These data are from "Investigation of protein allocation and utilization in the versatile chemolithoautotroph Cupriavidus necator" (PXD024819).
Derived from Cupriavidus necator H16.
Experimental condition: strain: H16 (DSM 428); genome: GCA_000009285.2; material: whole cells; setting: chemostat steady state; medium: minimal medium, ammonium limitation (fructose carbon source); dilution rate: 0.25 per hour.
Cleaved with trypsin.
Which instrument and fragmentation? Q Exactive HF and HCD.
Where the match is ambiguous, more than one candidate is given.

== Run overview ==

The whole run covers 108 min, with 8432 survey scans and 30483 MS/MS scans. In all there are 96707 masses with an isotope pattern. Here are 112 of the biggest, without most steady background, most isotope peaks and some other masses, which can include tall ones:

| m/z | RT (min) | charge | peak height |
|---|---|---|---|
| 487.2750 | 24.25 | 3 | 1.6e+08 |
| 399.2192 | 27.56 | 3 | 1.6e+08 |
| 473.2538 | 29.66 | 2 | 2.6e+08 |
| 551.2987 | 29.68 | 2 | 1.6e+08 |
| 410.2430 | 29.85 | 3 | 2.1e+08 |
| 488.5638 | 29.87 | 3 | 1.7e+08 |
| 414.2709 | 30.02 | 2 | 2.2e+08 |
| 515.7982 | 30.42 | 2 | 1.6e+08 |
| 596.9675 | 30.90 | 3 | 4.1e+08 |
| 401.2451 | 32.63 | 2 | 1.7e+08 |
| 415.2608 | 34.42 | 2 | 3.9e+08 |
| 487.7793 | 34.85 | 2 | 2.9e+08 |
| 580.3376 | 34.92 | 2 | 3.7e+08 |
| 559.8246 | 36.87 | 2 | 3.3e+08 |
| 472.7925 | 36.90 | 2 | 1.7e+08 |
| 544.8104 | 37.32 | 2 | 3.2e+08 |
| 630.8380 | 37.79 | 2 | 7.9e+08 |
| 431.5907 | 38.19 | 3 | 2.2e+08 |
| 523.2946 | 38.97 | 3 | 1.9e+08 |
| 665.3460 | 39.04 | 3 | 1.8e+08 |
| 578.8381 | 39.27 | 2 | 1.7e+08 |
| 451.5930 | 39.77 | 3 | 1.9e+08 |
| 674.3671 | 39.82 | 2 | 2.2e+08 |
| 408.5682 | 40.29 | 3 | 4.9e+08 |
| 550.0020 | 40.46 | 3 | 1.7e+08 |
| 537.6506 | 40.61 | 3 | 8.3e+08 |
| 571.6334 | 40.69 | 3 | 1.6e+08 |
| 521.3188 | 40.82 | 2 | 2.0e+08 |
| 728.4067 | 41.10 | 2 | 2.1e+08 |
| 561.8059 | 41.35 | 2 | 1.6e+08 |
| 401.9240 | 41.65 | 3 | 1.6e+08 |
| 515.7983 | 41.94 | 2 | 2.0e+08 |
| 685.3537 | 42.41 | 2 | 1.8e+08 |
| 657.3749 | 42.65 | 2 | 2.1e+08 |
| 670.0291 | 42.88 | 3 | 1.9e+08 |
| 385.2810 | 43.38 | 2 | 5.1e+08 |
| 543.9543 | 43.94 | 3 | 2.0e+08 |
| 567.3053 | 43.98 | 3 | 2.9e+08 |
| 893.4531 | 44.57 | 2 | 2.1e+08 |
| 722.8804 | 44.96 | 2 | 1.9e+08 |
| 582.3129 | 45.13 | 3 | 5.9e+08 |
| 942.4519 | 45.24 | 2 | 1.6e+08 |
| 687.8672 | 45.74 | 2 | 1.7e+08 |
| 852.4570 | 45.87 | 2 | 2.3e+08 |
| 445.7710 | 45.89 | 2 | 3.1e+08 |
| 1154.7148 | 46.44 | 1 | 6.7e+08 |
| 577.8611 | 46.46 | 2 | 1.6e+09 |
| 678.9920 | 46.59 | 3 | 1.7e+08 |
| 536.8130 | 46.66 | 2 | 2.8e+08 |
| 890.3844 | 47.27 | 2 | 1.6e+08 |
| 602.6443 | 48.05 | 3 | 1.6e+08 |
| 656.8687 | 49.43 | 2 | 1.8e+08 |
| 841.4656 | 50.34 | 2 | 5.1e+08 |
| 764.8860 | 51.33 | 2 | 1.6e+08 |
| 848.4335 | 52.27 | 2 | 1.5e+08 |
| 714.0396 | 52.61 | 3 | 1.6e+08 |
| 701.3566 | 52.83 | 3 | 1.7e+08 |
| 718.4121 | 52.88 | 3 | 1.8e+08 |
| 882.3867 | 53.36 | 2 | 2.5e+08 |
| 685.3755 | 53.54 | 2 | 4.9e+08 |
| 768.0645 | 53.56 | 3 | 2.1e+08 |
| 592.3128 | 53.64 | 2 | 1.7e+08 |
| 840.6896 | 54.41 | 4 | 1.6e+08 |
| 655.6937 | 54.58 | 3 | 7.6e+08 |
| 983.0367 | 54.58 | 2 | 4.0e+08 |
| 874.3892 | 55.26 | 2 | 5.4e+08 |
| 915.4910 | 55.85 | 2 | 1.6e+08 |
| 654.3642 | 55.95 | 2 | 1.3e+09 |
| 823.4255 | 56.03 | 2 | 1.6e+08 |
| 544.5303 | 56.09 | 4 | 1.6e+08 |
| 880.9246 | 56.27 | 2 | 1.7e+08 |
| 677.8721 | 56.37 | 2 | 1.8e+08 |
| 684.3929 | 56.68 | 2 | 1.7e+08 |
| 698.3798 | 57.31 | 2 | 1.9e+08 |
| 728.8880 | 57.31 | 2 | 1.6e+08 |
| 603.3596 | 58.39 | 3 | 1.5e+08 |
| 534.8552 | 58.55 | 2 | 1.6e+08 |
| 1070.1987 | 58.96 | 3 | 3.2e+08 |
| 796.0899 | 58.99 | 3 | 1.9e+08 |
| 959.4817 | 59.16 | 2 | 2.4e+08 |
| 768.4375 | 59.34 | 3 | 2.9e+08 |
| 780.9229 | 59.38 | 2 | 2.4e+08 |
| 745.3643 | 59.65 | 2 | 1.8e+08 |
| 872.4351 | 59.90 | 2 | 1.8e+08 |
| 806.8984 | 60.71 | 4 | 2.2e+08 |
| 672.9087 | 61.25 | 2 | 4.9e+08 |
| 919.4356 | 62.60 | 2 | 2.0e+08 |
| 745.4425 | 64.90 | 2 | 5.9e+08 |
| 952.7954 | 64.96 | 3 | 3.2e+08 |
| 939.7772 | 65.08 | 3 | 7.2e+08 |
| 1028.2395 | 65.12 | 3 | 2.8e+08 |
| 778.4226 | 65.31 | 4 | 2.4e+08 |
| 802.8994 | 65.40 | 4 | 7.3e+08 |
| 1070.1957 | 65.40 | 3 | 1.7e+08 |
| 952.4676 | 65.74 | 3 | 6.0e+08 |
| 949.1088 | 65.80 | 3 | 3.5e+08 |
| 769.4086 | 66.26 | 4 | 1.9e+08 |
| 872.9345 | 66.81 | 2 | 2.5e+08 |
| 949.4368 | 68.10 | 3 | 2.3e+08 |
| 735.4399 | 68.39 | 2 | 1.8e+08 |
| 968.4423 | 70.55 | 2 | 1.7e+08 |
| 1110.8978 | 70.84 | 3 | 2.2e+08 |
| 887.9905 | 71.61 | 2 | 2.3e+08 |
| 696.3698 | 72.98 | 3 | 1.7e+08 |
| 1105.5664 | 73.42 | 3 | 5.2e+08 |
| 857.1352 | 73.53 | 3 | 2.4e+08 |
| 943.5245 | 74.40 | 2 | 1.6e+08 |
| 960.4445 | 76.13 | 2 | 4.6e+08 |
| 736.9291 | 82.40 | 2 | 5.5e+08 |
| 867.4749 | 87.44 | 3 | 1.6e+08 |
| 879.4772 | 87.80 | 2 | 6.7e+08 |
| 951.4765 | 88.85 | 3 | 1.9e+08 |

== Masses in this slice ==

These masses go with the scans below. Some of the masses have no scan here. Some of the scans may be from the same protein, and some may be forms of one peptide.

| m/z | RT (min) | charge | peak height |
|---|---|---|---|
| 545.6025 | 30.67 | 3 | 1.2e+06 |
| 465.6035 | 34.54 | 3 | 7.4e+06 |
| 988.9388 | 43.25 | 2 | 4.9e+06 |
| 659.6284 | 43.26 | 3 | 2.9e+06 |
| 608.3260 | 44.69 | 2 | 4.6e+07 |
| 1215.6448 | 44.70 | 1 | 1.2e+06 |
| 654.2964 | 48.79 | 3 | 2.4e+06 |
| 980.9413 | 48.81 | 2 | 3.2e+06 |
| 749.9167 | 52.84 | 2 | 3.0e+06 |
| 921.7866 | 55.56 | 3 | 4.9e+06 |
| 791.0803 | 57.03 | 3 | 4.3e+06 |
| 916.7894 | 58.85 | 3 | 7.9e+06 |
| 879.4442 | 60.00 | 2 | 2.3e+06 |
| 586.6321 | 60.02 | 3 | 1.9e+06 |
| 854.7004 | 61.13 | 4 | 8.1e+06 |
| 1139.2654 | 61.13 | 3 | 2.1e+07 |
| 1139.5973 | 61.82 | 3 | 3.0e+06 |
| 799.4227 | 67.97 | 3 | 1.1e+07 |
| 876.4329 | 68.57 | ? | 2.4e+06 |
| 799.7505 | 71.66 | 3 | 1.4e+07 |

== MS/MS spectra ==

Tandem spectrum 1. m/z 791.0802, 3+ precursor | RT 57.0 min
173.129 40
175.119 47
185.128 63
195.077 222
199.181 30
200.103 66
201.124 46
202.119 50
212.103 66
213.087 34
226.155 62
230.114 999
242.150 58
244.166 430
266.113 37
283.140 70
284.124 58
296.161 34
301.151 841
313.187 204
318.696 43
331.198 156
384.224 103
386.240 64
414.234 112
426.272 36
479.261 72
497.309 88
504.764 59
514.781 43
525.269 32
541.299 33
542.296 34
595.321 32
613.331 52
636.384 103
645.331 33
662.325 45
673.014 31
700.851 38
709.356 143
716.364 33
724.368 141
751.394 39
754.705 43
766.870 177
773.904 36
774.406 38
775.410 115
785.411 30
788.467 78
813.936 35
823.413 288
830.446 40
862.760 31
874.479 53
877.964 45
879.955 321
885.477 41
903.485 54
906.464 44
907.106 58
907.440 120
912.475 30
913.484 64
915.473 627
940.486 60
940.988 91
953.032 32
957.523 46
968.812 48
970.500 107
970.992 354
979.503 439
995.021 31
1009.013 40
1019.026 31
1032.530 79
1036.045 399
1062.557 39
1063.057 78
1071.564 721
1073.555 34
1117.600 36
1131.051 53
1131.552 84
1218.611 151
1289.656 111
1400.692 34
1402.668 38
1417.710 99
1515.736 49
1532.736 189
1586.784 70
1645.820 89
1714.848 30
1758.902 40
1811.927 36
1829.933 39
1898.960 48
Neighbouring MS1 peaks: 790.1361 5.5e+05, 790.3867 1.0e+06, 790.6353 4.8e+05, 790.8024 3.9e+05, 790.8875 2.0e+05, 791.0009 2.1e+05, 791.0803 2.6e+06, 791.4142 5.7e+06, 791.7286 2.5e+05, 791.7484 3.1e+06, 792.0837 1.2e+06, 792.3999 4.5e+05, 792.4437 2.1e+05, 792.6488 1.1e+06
Annotation:
int. SL-CO 173.13
int. AL 185.13
int. QA 200.10
int. SL 201.12
a2 202.12
b2-H2O 212.10
b2-NH3 213.09
y2-H2O 226.16
b2 230.11
int. LQ 242.15
y2 244.17
b3-H2O 283.14
b3-NH3 284.12
b3 301.15
y3-H2O 313.19
y3 331.20
int. ALQA 384.22
a4 386.24
b4 414.23
y4-H2O 426.27
b5-NH3 525.27
b5 542.30
b6-H2O 595.32
b6 613.33
y11²⁺ 645.33
y12-NH3²⁺ 700.85
y12²⁺ 709.36
y13²⁺ 766.87
parent-NH3³⁺ 785.41
y7 788.47
y14²⁺ 823.41
y15²⁺ 879.96
y8-H2O 885.48
y8 903.49
y16-H2O²⁺ 906.46
y16²⁺ 915.47
y17-H2O²⁺ 970.50
y17-NH3²⁺ 970.99
y17²⁺ 979.50
y9 1032.53
y18²⁺ 1036.05
y19-H2O²⁺ 1062.56
y19-NH3²⁺ 1063.06
y19²⁺ 1071.56
y10 1218.61
y11 1289.66
y12-NH3 1400.69
y12 1417.71
y13 1532.74
y14 1645.82
y15 1758.90
y16-H2O 1811.93
y16 1829.93
Suggested sequence: TQALQALIDQAWEDRTSLSPK (99%)

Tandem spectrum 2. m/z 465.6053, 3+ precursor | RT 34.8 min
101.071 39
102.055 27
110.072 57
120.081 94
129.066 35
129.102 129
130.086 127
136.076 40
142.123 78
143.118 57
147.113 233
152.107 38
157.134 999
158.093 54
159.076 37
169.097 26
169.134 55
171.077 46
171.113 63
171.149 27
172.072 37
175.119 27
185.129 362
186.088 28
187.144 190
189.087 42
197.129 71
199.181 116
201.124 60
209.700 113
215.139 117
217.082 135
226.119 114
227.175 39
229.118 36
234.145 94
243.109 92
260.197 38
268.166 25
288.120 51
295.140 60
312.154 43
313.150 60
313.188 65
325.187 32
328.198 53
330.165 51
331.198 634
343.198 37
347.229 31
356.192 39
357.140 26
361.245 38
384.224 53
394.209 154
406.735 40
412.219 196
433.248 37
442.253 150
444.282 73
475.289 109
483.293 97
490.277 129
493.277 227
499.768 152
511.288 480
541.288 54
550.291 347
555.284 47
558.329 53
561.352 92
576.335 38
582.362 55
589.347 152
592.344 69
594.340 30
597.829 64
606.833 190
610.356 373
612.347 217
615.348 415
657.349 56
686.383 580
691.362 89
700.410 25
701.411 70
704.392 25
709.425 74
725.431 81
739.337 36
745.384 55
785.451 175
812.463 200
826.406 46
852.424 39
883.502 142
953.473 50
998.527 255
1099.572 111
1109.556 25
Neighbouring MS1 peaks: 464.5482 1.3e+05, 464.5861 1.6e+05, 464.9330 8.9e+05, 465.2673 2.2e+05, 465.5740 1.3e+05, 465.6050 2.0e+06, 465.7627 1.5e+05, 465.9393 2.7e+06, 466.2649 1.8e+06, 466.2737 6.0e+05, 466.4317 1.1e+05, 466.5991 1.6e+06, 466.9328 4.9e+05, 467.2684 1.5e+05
Annotation:
y1-H2O 129.10
y1-NH3 130.09
y1 147.11
a2 169.13
b2 197.13
int. PAG 226.12
y2 234.15
int. AGN 243.11
b3 268.17
int. PAGS 313.15
y3-H2O 313.19
b4 325.19
y3 331.20
int. GSVV 343.20
int. AGNL 356.19
y8-H2O²⁺ 384.22
b5-H2O 394.21
b5 412.22
y4 444.28
y10-H2O²⁺ 483.29
b6-H2O 493.28
b6 511.29
y5 558.33
a7 582.36
b7-H2O 592.34
b7 610.36
y6 615.35
y7 686.38
b8 709.43
y8 785.45
Suggested sequence: VPAGSVVVAGNLPSK (99%)
Apparently also in the isolation window: RLYGVIDTQLSK (3+, m/z 464.93): y3 347.23, y4 475.29, b4 490.28, y5 576.34, b5 589.35, y6 691.36

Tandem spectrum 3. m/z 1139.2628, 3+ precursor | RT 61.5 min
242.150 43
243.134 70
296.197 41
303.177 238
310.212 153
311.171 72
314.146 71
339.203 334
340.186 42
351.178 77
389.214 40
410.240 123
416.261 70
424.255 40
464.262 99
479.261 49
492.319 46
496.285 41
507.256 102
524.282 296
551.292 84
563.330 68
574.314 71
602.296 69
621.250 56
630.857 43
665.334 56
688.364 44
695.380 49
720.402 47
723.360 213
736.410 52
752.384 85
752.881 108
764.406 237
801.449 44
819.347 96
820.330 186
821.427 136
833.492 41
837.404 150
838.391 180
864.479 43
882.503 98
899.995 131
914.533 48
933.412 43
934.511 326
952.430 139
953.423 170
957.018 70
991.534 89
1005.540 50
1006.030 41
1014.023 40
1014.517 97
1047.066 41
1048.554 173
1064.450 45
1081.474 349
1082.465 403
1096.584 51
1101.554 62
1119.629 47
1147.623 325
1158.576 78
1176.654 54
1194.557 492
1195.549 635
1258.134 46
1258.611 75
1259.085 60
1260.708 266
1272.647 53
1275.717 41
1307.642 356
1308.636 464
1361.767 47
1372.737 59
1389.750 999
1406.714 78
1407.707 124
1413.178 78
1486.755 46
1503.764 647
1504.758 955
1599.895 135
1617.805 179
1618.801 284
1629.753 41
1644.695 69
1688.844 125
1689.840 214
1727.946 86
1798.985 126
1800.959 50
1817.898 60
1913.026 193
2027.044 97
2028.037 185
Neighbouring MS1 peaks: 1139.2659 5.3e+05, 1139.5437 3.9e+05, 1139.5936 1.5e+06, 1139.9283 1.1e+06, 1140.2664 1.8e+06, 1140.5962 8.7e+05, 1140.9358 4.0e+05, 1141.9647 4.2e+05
Annotation:
int. LQ 242.15
int. LE 243.13
y3 303.18
int. PVI 310.21
int. NPV 311.17
int. QAN 314.15
int. PLQ 339.20
int. LEP 340.19
b3 351.18
int. PLQA 410.24
y4 416.26
int. NPVI 424.26
b4 464.26
int. PLQAN 524.28
b5 551.29
y5 563.33
b13²⁺ 574.31
b14²⁺ 630.86
b7 665.33
b15²⁺ 695.38
y6 723.36
a8 736.41
y13²⁺ 752.38
y13²⁺ isotope 752.88
b8 764.41
b9 821.43
y7 837.40
b18²⁺ 864.48
b19²⁺ 900.00
b10 934.51
y8 952.43
b20²⁺ 957.02
b11 991.53
b21²⁺ 1005.54
y18²⁺ 1014.02
y18²⁺ isotope 1014.52
b12 1048.55
y9-NH3 1064.45
y9 1081.47
a13 1119.63
b13 1147.62
y10 1194.56
b14 1260.71
y11 1307.64
y11 isotope 1308.64
b15 1389.75
y12 1406.71
y12 isotope 1407.71
y13 1503.76
y13 isotope 1504.76
b17 1599.90
y14 1617.81
y14 isotope 1618.80
y15 1688.84
y15 isotope 1689.84
b18 1727.95
b19 1798.99
b20 1913.03
y18 2027.04
y18 isotope 2028.04
Suggested sequence: NVHLSGGVGIGGVLEPLQANPVIIEDNC(cam)FIGAR (99%)

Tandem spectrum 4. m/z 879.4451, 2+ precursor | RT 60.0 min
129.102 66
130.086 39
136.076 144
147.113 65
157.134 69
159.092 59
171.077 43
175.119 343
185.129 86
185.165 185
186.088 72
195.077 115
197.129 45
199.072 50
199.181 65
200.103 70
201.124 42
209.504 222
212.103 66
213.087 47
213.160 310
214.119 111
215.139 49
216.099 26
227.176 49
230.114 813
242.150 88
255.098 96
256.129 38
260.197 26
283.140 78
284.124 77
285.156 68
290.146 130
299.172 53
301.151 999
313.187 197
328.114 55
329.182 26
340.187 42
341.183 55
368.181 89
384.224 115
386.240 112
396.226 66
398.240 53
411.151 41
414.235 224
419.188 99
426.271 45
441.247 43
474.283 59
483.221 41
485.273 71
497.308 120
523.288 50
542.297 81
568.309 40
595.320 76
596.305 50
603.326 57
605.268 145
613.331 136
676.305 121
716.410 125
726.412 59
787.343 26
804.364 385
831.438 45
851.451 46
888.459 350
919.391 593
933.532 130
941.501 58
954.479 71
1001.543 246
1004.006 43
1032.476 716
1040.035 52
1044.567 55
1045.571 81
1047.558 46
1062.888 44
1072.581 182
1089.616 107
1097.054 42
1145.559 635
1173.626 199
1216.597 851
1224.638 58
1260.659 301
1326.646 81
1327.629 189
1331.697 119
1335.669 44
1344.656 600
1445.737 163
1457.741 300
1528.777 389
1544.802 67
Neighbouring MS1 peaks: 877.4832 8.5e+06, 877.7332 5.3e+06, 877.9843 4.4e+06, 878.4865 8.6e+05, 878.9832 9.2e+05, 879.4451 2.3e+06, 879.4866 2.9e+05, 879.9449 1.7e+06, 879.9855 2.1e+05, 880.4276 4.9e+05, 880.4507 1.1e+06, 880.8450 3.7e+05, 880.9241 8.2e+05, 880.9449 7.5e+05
Relative to scan 1, this peptide measures about 613.34 Da lighter. Recurring here: that scan's b2, b3, b4, b5 and b6. Moved by the same mass: that scan's y7 to 175.12 (y1 here), y8 to 290.15 (y2 here), y9 to 419.19 (y3 here), y10 to 605.27 (y4 here), y11 to 676.31 (y5 here).
Annotation:
int. AL-CO 157.13
imm(W) 159.09
y1 175.12
int. AL 185.13
int. LI-CO 199.18
int. QA 200.10
b2-H2O 212.10
b2-NH3 213.09
int. LI 227.18
b2 230.11
int. LQ 242.15
b3-H2O 283.14
b3-NH3 284.12
y2 290.15
b3 301.15
int. QAL 313.19
int. ALQA 384.22
a4 386.24
b4-H2O 396.23
b4 414.24
y3 419.19
int. QALQ 441.25
b5 542.30
b6-H2O 595.32
b6-NH3 596.31
y4 605.27
b6 613.33
y5 676.31
b7 726.41
y6-NH3 787.34
y6 804.36
y7 919.39
y8 1032.48
y9 1145.56
y10 1216.60
y11-H2O 1326.65
y11-NH3 1327.63
y11 1344.66
y12 1457.74
y13 1528.78
Suggested sequence: TQALQALIDQAWEDR (99%)
Apparently also in the isolation window: LVVNASTALGDIEWIR (2+, m/z 878.98): b2 213.16, b4 426.27, y3 474.28, b5 497.31, y4 603.33, y5 716.41, y6 831.44, y7 888.46, y8 1001.54, y9 1072.58, y10 1173.63, y11 1260.66, y12 1331.70, y13 1445.74, y14 1544.80

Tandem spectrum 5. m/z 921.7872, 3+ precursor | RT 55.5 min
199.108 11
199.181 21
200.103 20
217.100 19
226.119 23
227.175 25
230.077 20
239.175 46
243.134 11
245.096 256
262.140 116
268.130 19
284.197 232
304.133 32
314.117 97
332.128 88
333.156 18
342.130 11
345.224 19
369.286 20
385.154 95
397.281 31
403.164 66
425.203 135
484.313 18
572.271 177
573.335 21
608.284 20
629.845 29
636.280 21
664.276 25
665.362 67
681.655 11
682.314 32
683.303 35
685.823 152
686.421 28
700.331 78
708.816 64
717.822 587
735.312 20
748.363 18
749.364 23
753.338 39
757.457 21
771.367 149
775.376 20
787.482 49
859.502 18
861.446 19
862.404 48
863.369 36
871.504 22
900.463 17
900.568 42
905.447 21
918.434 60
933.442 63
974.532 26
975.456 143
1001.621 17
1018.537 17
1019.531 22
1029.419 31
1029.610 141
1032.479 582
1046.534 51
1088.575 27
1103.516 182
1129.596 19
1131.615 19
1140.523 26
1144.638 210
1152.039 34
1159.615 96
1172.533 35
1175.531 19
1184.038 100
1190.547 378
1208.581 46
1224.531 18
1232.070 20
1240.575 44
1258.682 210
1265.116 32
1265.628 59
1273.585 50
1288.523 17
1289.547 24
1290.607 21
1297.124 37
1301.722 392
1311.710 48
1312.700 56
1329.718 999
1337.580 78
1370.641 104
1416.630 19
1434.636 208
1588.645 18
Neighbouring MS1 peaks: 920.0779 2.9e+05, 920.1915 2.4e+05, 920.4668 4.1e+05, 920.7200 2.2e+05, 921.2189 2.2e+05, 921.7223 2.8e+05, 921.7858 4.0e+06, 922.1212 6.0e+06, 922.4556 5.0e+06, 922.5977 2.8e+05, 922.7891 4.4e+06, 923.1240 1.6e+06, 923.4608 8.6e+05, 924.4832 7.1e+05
Annotation:
int. LL-CO 199.18
int. AQ 200.10
int. PM(ox)-CO 217.10
int. LL 227.18
int. DN 230.08
int. LE 243.13
int. PM(ox) 245.10
y2 262.14
b3 284.20
int. PM(ox)S-H2O 314.12
int. PM(ox)S 332.13
int. AGGF 333.16
a4 369.29
b4 397.28
int. APM(ox)S 403.16
y3 425.20
b5 484.31
y4 572.27
b11²⁺ 629.85
b12²⁺ 665.36
y5-H2O 682.31
y5-NH3 683.30
y13-CH4SO²⁺ 685.82
y5 700.33
y13-H2O²⁺ 708.82
y13²⁺ 717.82
y14²⁺ 753.34
y6 771.37
b7 787.48
b8 900.57
y7 918.43
y8 975.46
a9 1001.62
b9 1029.61
y9 1032.48
y10 1103.52
y20²⁺ 1140.52
b10 1144.64
y21-CH4SO²⁺ 1152.04
y11-H2O 1172.53
y21-NH3²⁺ 1175.53
y21²⁺ 1184.04
y11 1190.55
y22-CH4SO²⁺ 1208.58
y22-NH3²⁺ 1232.07
y22²⁺ 1240.58
b11 1258.68
y23-CH4SO²⁺ 1265.12
y23-CH4SO²⁺ isotope 1265.63
y12-CH4SO 1273.59
y23²⁺ 1297.12
a12 1301.72
b12-H2O 1311.71
b12-NH3 1312.70
b12 1329.72
y12 1337.58
y13-CH4SO 1370.64
y13-H2O 1416.63
y13 1434.64
Suggested sequence: AVLLSFRLEDNAPM(ox)SAGGFAQFYDK (99%)

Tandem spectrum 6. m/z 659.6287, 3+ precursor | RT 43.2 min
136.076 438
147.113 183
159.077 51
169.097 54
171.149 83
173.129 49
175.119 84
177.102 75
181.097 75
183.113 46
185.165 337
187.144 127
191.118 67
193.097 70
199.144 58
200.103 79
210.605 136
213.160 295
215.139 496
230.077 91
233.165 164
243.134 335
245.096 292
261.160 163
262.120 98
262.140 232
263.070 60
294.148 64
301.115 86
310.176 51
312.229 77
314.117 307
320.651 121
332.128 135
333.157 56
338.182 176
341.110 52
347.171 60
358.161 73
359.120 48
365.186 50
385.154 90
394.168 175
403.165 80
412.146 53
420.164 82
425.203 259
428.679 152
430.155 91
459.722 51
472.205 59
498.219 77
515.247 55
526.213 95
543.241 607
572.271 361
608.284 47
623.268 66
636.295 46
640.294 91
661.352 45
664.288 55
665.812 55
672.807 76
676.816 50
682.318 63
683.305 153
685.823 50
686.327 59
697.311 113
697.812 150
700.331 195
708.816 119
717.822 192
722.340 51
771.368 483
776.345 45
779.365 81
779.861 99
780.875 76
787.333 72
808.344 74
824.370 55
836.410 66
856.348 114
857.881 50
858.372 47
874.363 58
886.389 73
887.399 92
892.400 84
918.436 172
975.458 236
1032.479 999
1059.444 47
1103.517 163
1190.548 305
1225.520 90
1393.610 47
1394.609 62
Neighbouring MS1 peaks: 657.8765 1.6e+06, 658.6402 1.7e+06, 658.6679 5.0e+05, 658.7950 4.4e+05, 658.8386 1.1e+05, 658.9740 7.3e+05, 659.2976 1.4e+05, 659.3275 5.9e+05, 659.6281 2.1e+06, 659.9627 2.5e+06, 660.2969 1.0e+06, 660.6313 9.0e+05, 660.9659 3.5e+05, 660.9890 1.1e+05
Compared with scan 5, this peptide measures about 786.48 Da lighter. Recurring here: scan 5's y5, y6, y7, y8, y9, y10, y11 and y13²⁺. Moved by the same mass: scan 5's b9 to 243.13 (b2 here), b10 to 358.16 (b3 here), b11 to 472.21 (b4 here), b12 to 543.24 (b5 here).
Annotation:
imm(Y) 136.08
y1 147.11
int. SA 159.08
int. AP 169.10
int. AQ 200.10
a2 215.14
int. DN 230.08
b2 243.13
int. PM(ox) 245.10
int. GGF 262.12
y2 262.14
int. DNA 301.12
int. PM(ox)S-H2O 314.12
int. PM(ox)S 332.13
int. AGGF 333.16
int. EDN-H2O 341.11
int. FAQ 347.17
b3 358.16
int. EDN 359.12
int. APM(ox)S 403.17
y3 425.20
int. EDNA 430.16
y7²⁺ 459.72
b4 472.21
a5 515.25
b5-NH3 526.21
b5 543.24
y4 572.27
b6-NH3 623.27
b6 640.29
y5-H2O 682.32
y5-NH3 683.31
y13-CH4SO²⁺ 685.82
y13-CH4SO²⁺ isotope 686.33
y5 700.33
y13-H2O²⁺ 708.82
y13²⁺ 717.82
y6 771.37
b7 787.33
b8-H2O 856.35
b8 874.36
y7 918.44
y8 975.46
y9 1032.48
b11 1059.44
y10 1103.52
y11 1190.55
Suggested sequence: LEDNAPM(ox)SAGGFAQFYDK (99%)

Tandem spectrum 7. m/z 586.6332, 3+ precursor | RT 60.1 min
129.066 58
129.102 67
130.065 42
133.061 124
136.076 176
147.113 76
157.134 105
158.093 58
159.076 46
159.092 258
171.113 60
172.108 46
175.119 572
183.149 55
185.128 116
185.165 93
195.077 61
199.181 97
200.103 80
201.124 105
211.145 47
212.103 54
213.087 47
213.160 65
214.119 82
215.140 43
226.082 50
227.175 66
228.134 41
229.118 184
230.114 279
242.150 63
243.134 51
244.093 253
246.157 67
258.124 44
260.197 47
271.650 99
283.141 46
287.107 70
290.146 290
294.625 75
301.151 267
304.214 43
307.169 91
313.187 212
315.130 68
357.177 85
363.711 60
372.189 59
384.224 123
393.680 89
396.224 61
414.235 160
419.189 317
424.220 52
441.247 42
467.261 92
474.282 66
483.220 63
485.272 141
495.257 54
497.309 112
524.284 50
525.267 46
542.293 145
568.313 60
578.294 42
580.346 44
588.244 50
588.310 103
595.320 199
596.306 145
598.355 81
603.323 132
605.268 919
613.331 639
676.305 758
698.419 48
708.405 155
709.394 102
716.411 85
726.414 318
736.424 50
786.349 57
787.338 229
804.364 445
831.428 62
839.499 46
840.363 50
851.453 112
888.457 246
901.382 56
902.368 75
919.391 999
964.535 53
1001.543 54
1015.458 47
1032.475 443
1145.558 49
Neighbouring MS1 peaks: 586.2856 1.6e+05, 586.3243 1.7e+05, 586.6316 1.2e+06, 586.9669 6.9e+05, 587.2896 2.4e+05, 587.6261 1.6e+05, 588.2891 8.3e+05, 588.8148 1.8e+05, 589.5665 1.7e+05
The same neutral mass as scan 4, at another charge and at about the same time. The peaks in common include that scan's y2, y3, y4, y5, y6, y7, y8 and y9.
Annotation:
int. AL-CO 157.13
y1-NH3 158.09
imm(W) 159.09
int. QA-CO 172.11
y1 175.12
int. AL 185.13
int. LI-CO 199.18
int. QA 200.10
int. ID-CO 201.12
b2-H2O 212.10
b2-NH3 213.09
int. LI 227.18
int. ID 229.12
b2 230.11
int. LQ 242.15
int. DQ 244.09
int. AW 258.12
b3-H2O 283.14
y2 290.15
y4-NH3²⁺ 294.63
b3 301.15
int. QAL 313.19
int. DQA 315.13
int. IDQ 357.18
int. ALQA 384.22
y6-H2O²⁺ 393.68
b4-H2O 396.22
b4 414.24
y3 419.19
int. QALQ 441.25
b5-H2O 524.28
b5-NH3 525.27
b5 542.29
y4-NH3 588.24
b6-H2O 595.32
b6-NH3 596.31
y4 605.27
b6 613.33
y5 676.31
a7 698.42
b7-H2O 708.41
b7-NH3 709.39
b7 726.41
y6-H2O 786.35
y6-NH3 787.34
y6 804.36
b8 839.50
y7-H2O 901.38
y7-NH3 902.37
y7 919.39
y8 1032.48
y9 1145.56
Suggested sequence: TQALQALIDQAWEDR (99%)
Apparently also in the isolation window: LVVNASTALGDIEWIR (3+, m/z 586.33): b2 213.16, y3 474.28, b5 497.31, y4 603.32, y5 716.41, y7 888.46, y8 1001.54

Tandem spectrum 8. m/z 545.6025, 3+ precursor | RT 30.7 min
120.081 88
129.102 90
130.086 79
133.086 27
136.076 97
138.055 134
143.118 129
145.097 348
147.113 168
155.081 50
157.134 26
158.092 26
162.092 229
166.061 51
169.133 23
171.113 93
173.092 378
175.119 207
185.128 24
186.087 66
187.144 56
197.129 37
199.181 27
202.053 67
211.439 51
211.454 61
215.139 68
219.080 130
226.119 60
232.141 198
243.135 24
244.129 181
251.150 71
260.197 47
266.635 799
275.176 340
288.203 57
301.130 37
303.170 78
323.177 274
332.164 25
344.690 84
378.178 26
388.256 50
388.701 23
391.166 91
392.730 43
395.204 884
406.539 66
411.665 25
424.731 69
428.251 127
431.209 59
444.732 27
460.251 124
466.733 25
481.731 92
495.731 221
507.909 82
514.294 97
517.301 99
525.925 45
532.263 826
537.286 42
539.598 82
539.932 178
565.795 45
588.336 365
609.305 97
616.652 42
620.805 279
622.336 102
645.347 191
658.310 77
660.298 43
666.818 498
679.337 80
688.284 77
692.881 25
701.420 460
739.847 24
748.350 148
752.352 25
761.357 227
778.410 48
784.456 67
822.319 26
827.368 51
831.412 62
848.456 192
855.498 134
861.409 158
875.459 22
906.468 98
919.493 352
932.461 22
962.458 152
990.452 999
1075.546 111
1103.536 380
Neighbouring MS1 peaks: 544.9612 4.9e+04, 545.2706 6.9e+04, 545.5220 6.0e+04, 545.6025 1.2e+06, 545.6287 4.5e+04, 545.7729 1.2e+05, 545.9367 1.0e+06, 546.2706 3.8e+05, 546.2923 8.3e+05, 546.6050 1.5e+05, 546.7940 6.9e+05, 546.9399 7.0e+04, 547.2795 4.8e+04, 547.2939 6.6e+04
Annotation:
imm(Y) 136.08
y1-NH3 158.09
y1 175.12
int. EI-CO 215.14
y2 232.14
int. EI 243.14
int. IH 251.15
y4²⁺ 266.64
a2 275.18
int. HY 301.13
b2 303.17
y5²⁺ 323.18
y3-NH3 378.18
y3 395.20
y10³⁺ 406.54
b7²⁺ 431.21
y8²⁺ 466.73
b8²⁺ 495.73
y4 532.26
parent-H2O³⁺ 539.60
parent-NH3³⁺ 539.93
y10²⁺ 609.31
b10²⁺ 620.81
y5 645.35
y11-NH3²⁺ 658.31
y11²⁺ 666.82
y12²⁺ 748.35
y7 831.41
b7 861.41
y8 932.46
a8 962.46
b8 990.45
a9 1075.55
b9 1103.54
Suggested sequence: (+26)-IYDRETGEIHYGR (75%) or anything else (25%)

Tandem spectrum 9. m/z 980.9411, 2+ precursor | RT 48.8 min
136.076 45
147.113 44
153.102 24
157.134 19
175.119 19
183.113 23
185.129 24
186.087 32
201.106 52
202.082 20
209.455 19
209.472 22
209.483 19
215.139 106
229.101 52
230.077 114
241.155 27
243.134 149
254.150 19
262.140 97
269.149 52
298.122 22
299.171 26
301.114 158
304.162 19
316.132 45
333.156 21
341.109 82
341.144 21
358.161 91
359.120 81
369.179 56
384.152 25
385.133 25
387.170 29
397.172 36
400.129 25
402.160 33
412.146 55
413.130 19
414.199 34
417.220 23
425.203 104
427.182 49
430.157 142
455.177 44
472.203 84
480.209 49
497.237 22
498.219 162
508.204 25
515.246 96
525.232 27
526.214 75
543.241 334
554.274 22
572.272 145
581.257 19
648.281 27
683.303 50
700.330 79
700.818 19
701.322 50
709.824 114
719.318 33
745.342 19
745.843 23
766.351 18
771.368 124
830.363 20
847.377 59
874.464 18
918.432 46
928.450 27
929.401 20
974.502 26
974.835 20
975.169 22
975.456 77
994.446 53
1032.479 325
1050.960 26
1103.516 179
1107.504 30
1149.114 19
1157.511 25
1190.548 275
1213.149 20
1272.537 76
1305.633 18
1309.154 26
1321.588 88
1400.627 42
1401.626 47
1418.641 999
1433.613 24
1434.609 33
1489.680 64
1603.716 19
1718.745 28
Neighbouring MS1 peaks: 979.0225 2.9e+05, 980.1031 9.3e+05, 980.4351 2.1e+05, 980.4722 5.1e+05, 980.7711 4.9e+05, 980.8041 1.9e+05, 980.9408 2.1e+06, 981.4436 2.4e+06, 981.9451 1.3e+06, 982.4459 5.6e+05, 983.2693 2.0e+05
Against scan 6, the neutral mass is about 16.00 Da lighter. The peaks in common include that scan's y4, y5, y6, y7, y8, y9, y10 and y11. Shifted by that mass, divided by the ion's charge: that scan's y13²⁺ to 709.82.
Annotation:
imm(Y) 136.08
y1 147.11
int. NA 186.09
int. PM-CO 201.11
int. DN-CO 202.08
a2 215.14
int. PM 229.10
int. DN 230.08
b2 243.13
y2 262.14
int. PMS-H2O 298.12
int. DNA 301.11
int. PMS 316.13
int. AGGF 333.16
int. EDN-H2O 341.11
b3 358.16
int. EDN 359.12
int. APMS 387.17
y3 425.20
int. EDNA 430.16
b4-NH3 455.18
b4 472.20
a5 515.25
b5-H2O 525.23
b5-NH3 526.21
b5 543.24
y4 572.27
y5-NH3 683.30
y5 700.33
y13-H2O²⁺ 700.82
y13²⁺ 709.82
y14²⁺ 745.34
y14²⁺ isotope 745.84
y6 771.37
y7 918.43
b9 929.40
y8 975.46
y9 1032.48
y10 1103.52
y11 1190.55
y12 1321.59
y13-H2O 1400.63
y13-NH3 1401.63
y13 1418.64
y14 1489.68
y15 1603.72
y16 1718.75
Suggested sequence: LEDNAPMSAGGFAQFYDK (99%)

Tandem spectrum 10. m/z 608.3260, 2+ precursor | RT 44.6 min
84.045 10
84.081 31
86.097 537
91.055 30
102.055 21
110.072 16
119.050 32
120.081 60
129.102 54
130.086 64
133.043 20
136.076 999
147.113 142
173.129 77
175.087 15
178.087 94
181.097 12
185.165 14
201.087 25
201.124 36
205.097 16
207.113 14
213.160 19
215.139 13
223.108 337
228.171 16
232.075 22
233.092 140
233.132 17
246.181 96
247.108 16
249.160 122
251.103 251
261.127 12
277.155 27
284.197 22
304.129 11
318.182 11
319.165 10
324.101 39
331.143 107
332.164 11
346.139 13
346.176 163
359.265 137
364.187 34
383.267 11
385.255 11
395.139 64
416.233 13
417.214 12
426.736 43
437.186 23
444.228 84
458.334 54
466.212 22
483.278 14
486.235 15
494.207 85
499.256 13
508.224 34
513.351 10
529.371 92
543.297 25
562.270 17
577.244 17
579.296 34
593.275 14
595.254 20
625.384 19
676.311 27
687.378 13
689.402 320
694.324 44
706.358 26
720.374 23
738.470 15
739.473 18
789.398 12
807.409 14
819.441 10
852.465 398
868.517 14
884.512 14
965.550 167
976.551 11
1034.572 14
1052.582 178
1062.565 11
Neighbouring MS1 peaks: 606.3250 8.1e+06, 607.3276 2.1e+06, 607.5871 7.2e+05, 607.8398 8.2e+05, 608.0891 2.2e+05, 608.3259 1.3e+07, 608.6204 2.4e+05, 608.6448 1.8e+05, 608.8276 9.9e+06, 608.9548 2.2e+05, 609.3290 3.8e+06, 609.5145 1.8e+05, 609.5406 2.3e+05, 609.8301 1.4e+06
Annotation:
imm(K-NH3) 84.08
imm(L/I) 86.10
y1-H2O 129.10
y1-NH3 130.09
imm(C(cam)) 133.04
imm(Y) 136.08
y1 147.11
int. SL-CO 173.13
int. VI-CO 185.17
int. SL 201.12
int. VI 213.16
a2 223.11
y2-H2O 228.17
int. C(cam)A 232.08
b2-H2O 233.09
y2 246.18
int. LY-CO 249.16
b2 251.10
int. LY 277.16
int. AVI 284.20
int. YC(cam) 324.10
int. C(cam)AV 331.14
b3-H2O 346.18
y3 359.27
b3 364.19
int. AVIV 383.27
int. YC(cam)A 395.14
y7²⁺ 426.74
int. LYC(cam) 437.19
int. C(cam)AVI 444.23
y4 458.33
y8²⁺ 483.28
int. YC(cam)AV 494.21
int. LYC(cam)A 508.22
y5 529.37
y6 689.40
y7 852.47
y8 965.55
y9-H2O 1034.57
y9 1052.58
Suggested sequence: YSLYC(cam)AVIVK (99%)

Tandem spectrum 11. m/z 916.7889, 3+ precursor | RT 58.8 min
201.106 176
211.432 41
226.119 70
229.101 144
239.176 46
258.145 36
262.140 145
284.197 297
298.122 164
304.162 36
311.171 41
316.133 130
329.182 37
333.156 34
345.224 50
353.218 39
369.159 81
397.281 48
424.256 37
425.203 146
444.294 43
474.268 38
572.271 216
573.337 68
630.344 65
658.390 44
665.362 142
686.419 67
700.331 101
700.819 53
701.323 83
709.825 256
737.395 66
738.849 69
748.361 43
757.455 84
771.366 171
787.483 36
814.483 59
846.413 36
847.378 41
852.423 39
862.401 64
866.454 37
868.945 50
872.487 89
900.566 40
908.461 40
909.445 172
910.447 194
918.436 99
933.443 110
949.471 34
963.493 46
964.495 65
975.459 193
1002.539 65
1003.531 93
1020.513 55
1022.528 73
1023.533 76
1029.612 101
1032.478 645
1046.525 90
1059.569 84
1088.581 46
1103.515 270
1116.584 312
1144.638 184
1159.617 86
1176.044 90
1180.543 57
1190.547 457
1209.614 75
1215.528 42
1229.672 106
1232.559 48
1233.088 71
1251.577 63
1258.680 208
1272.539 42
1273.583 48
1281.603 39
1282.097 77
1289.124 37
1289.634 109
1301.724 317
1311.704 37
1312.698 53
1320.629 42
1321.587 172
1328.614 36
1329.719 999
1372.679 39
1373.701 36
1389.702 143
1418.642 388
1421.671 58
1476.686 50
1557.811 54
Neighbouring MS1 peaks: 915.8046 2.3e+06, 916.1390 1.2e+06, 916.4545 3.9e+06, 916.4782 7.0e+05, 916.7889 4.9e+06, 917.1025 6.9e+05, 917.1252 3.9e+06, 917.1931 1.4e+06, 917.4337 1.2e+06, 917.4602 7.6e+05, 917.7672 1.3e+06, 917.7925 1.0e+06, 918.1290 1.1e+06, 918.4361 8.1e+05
Annotation:
int. PM-CO 201.11
int. PM 229.10
y2 262.14
b3 284.20
int. PMS-H2O 298.12
int. PMS 316.13
int. AGGF 333.16
b4 397.28
y3 425.20
y4 572.27
b12²⁺ 665.36
y5 700.33
y13-H2O²⁺ 700.82
y13-H2O²⁺ isotope 701.32
y13²⁺ 709.83
y6 771.37
b7 787.48
b8 900.57
parent-H2O³⁺ 910.45
y7 918.44
y8 975.46
b9 1029.61
y9 1032.48
y10 1103.52
b10 1144.64
y21²⁺ 1176.04
y11 1190.55
b11 1258.68
y23²⁺ 1289.12
y23²⁺ isotope 1289.63
a12 1301.72
b12-H2O 1311.70
b12-NH3 1312.70
y12 1321.59
b12 1329.72
y13 1418.64
b14 1557.81
Suggested sequence: AVLLSFRLEDNAPMSAGGFAQFYDK via the M+1 peak (99%)

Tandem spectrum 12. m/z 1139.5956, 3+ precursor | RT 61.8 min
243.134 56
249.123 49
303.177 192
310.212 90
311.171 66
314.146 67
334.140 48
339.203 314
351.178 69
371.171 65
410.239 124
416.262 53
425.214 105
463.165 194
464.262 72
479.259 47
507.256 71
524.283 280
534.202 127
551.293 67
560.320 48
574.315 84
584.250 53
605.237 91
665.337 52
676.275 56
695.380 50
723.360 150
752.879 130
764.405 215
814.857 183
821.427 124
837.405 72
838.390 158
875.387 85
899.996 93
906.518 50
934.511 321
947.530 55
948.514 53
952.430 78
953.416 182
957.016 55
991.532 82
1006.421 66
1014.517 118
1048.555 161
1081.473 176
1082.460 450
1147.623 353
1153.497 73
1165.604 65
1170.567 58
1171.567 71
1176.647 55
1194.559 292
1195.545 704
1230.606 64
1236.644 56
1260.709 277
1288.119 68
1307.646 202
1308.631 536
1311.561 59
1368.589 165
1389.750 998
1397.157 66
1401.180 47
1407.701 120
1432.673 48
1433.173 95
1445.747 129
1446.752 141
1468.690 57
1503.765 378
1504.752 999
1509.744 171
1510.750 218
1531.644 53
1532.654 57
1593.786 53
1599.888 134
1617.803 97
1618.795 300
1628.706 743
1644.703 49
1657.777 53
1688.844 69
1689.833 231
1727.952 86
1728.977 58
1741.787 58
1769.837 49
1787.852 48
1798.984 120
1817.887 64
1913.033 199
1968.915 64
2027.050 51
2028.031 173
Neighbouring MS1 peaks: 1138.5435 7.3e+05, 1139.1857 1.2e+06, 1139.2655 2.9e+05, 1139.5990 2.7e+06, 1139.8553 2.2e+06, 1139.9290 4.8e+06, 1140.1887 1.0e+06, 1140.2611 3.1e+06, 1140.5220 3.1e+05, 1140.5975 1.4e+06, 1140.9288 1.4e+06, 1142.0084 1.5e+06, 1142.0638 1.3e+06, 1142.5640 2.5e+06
Against scan 3, the neutral mass is about 1.00 Da heavier. Recurring here: scan 3's b18, b19, b19²⁺, b20, b20²⁺, y3, y4 and y6. Shifted by that mass: that scan's y7 to 838.39, y8 to 953.42, y9 to 1082.46, y10 to 1195.55, y11 to 1308.63.
Annotation:
int. LE 243.13
y3 303.18
int. PVI 310.21
int. NPV 311.17
int. QAN 314.15
int. PLQ 339.20
b3 351.18
int. PLQA 410.24
y4 416.26
b4 464.26
int. PLQAN 524.28
b5 551.29
b13²⁺ 574.32
b7 665.34
b15²⁺ 695.38
y6 723.36
y13²⁺ 752.88
b8 764.41
b9 821.43
y7 838.39
b19²⁺ 900.00
a10 906.52
b10 934.51
y8 953.42
b20²⁺ 957.02
b11 991.53
y18²⁺ 1014.52
b12 1048.56
y9 1082.46
b13 1147.62
y10 1195.55
b14 1260.71
y11 1308.63
b15 1389.75
y12 1407.70
y13 1504.75
b17 1599.89
y14 1618.80
y15 1689.83
b18 1727.95
b19 1798.98
y16 1817.89
b20 1913.03
y18 2028.03
Suggested sequence: NVHLSGGVGIGGVLEPLQANPVIIEDN(deam)C(cam)FIGAR (98%)

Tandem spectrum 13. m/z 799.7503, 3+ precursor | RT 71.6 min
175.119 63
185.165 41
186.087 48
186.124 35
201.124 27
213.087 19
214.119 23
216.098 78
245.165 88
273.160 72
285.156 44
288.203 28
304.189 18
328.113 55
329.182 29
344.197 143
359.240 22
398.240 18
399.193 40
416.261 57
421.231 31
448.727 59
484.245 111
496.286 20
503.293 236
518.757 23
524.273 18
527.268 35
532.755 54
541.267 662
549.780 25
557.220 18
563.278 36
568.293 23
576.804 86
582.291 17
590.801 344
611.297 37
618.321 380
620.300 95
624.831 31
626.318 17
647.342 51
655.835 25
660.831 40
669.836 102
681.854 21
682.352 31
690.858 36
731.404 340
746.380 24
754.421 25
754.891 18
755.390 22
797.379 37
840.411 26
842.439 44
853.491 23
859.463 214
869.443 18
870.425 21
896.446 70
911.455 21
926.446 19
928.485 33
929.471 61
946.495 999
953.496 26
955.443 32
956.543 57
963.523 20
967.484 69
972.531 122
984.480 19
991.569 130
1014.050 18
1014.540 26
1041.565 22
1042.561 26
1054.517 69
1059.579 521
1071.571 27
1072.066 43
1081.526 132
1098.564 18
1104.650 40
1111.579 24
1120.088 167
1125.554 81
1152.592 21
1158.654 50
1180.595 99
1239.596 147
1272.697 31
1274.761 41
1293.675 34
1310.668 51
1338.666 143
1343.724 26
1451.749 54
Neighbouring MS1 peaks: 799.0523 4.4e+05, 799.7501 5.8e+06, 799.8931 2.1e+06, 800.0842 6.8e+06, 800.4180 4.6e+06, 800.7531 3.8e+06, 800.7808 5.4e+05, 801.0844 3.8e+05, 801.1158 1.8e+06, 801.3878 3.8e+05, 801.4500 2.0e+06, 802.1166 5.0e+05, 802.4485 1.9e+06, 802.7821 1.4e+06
Annotation:
y1 175.12
int. AN 186.09
int. NV-CO 186.12
int. IS 201.12
int. PN(deam) 213.09
int. NV 214.12
int. SQ 216.10
int. VAN 285.16
y2 288.20
int. PN(deam)D 328.11
int. ISQ 329.18
y3 359.24
int. ANVI 398.24
y4 416.26
y8-H2O²⁺ 421.23
y5 503.29
b10-H2O²⁺ 518.76
b11²⁺ 563.28
b12-H2O²⁺ 611.30
y6 618.32
b12²⁺ 620.30
b13-H2O²⁺ 660.83
b13²⁺ 669.84
y7 731.40
y8-NH3 842.44
y8 859.46
y9-H2O 928.49
y9-NH3 929.47
y9 946.50
b9 955.44
y19²⁺ 1014.05
y10-H2O 1041.57
y10-NH3 1042.56
b10 1054.52
y10 1059.58
y21-NH3²⁺ 1111.58
y21²⁺ 1120.09
b11 1125.55
y11 1158.65
b12 1239.60
y12 1272.70
a13 1310.67
b13 1338.67
y13 1343.72
b14 1451.75
Suggested sequence: SAPN(deam)DIREAVANVISQLDSGALR (95%)

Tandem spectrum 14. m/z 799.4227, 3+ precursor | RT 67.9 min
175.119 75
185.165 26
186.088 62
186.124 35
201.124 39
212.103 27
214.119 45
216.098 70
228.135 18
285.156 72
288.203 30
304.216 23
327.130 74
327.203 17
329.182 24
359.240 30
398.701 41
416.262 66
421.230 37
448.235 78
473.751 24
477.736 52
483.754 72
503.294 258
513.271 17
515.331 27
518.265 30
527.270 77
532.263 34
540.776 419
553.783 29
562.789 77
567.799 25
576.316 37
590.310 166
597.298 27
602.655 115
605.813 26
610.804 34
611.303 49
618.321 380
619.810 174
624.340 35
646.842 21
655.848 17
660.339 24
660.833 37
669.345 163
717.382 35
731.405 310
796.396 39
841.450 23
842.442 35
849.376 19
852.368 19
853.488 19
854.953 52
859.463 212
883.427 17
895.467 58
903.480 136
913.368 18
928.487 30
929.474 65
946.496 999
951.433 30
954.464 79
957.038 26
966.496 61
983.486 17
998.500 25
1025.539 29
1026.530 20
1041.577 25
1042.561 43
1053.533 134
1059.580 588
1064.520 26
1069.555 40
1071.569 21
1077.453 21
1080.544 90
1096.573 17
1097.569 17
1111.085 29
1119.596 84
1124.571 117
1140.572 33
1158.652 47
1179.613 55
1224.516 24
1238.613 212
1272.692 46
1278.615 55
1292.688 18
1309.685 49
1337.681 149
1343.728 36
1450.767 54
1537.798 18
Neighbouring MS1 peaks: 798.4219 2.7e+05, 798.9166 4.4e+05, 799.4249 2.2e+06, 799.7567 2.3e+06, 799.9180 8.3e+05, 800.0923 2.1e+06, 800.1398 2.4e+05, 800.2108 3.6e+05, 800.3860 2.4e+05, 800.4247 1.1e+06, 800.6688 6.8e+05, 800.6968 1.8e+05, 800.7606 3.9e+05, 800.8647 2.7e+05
Compared with scan 13, the neutral mass is about 0.98 Da lighter. Shared peaks include scan 13's y6, y7, y8, y9, y10, y11, y12 and y13. Shifted by that mass, divided by the ion's charge: that scan's b9 to 954.46, b10 to 1053.53, b11 to 1124.57, b11²⁺ to 562.79, b12 to 1238.61.
Annotation:
y1 175.12
int. AN 186.09
int. NV-CO 186.12
int. IS 201.12
int. PN 212.10
int. NV 214.12
int. SQ 216.10
a3 228.14
int. VAN 285.16
y2 288.20
int. PND 327.13
int. NVI 327.20
int. ISQ 329.18
y3 359.24
y4 416.26
y8-H2O²⁺ 421.23
y9²⁺ 473.75
b9²⁺ 477.74
y5 503.29
b10-H2O²⁺ 518.27
b10²⁺ 527.27
b11-H2O²⁺ 553.78
b11²⁺ 562.79
b12-H2O²⁺ 610.80
b12-NH3²⁺ 611.30
y6 618.32
b12²⁺ 619.81
b13-H2O²⁺ 660.34
b13-NH3²⁺ 660.83
b13²⁺ 669.35
y7 731.41
y8-H2O 841.45
y8-NH3 842.44
y8 859.46
b8 883.43
y9-H2O 928.49
y9-NH3 929.47
y9 946.50
b9 954.46
a10 1025.54
y10-H2O 1041.58
y10-NH3 1042.56
b10 1053.53
y10 1059.58
a11 1096.57
a11 isotope 1097.57
y21-NH3²⁺ 1111.09
y21²⁺ 1119.60
b11 1124.57
y11 1158.65
b12 1238.61
y12 1272.69
a13 1309.69
b13 1337.68
y13 1343.73
b14 1450.77
b15 1537.80
Suggested sequence: SAPNDIREAVANVISQLDSGALR (99%)

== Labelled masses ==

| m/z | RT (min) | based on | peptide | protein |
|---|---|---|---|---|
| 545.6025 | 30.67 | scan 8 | (+26)-IYDRETGEIHYGR (uncertain) | dapD, if the peptide is right |
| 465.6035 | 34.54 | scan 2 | VPAGSVVVAGNLPSK | dapD |
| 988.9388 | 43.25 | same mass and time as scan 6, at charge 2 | LEDNAPM(ox)SAGGFAQFYDK | dapD |
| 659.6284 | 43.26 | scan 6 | LEDNAPM(ox)SAGGFAQFYDK | dapD |
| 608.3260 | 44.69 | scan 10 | YSLYC(cam)AVIVK | dapD |
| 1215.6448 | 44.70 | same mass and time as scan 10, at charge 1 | YSLYC(cam)AVIVK | dapD |
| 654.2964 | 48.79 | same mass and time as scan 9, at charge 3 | LEDNAPMSAGGFAQFYDK | dapD |
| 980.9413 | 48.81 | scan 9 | LEDNAPMSAGGFAQFYDK | dapD |
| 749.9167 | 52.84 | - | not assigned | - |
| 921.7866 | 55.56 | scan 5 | AVLLSFRLEDNAPM(ox)SAGGFAQFYDK | dapD |
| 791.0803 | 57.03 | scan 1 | TQALQALIDQAWEDRTSLSPK | dapD |
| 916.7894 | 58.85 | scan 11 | AVLLSFRLEDNAPMSAGGFAQFYDK via the M+1 peak | dapD |
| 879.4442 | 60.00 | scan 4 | TQALQALIDQAWEDR | dapD |
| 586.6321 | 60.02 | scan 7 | TQALQALIDQAWEDR | dapD |
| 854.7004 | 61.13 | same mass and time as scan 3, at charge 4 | NVHLSGGVGIGGVLEPLQANPVIIEDNC(cam)FIGAR | dapD |
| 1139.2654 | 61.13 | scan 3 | NVHLSGGVGIGGVLEPLQANPVIIEDNC(cam)FIGAR | dapD |
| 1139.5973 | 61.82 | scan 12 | NVHLSGGVGIGGVLEPLQANPVIIEDN(deam)C(cam)FIGAR | dapD |
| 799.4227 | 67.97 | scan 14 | SAPNDIREAVANVISQLDSGALR | dapD |
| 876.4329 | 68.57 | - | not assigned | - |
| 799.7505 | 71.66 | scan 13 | SAPN(deam)DIREAVANVISQLDSGALR | dapD |

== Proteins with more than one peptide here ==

- Scans 1, 2, 3, 4, 5, 6, 7, 9, 10, 11, 12, 13 and 14: 8 peptides of 2,3,4,5-tetrahydropyridine-2,6-dicarboxylate N-succinyltransferase (dapD, Q0KA05). These scans cover residues 2-45, 63-87, 157-189, 229-243 and 247-256 of its 275 residues. Scan 8 may belong here too.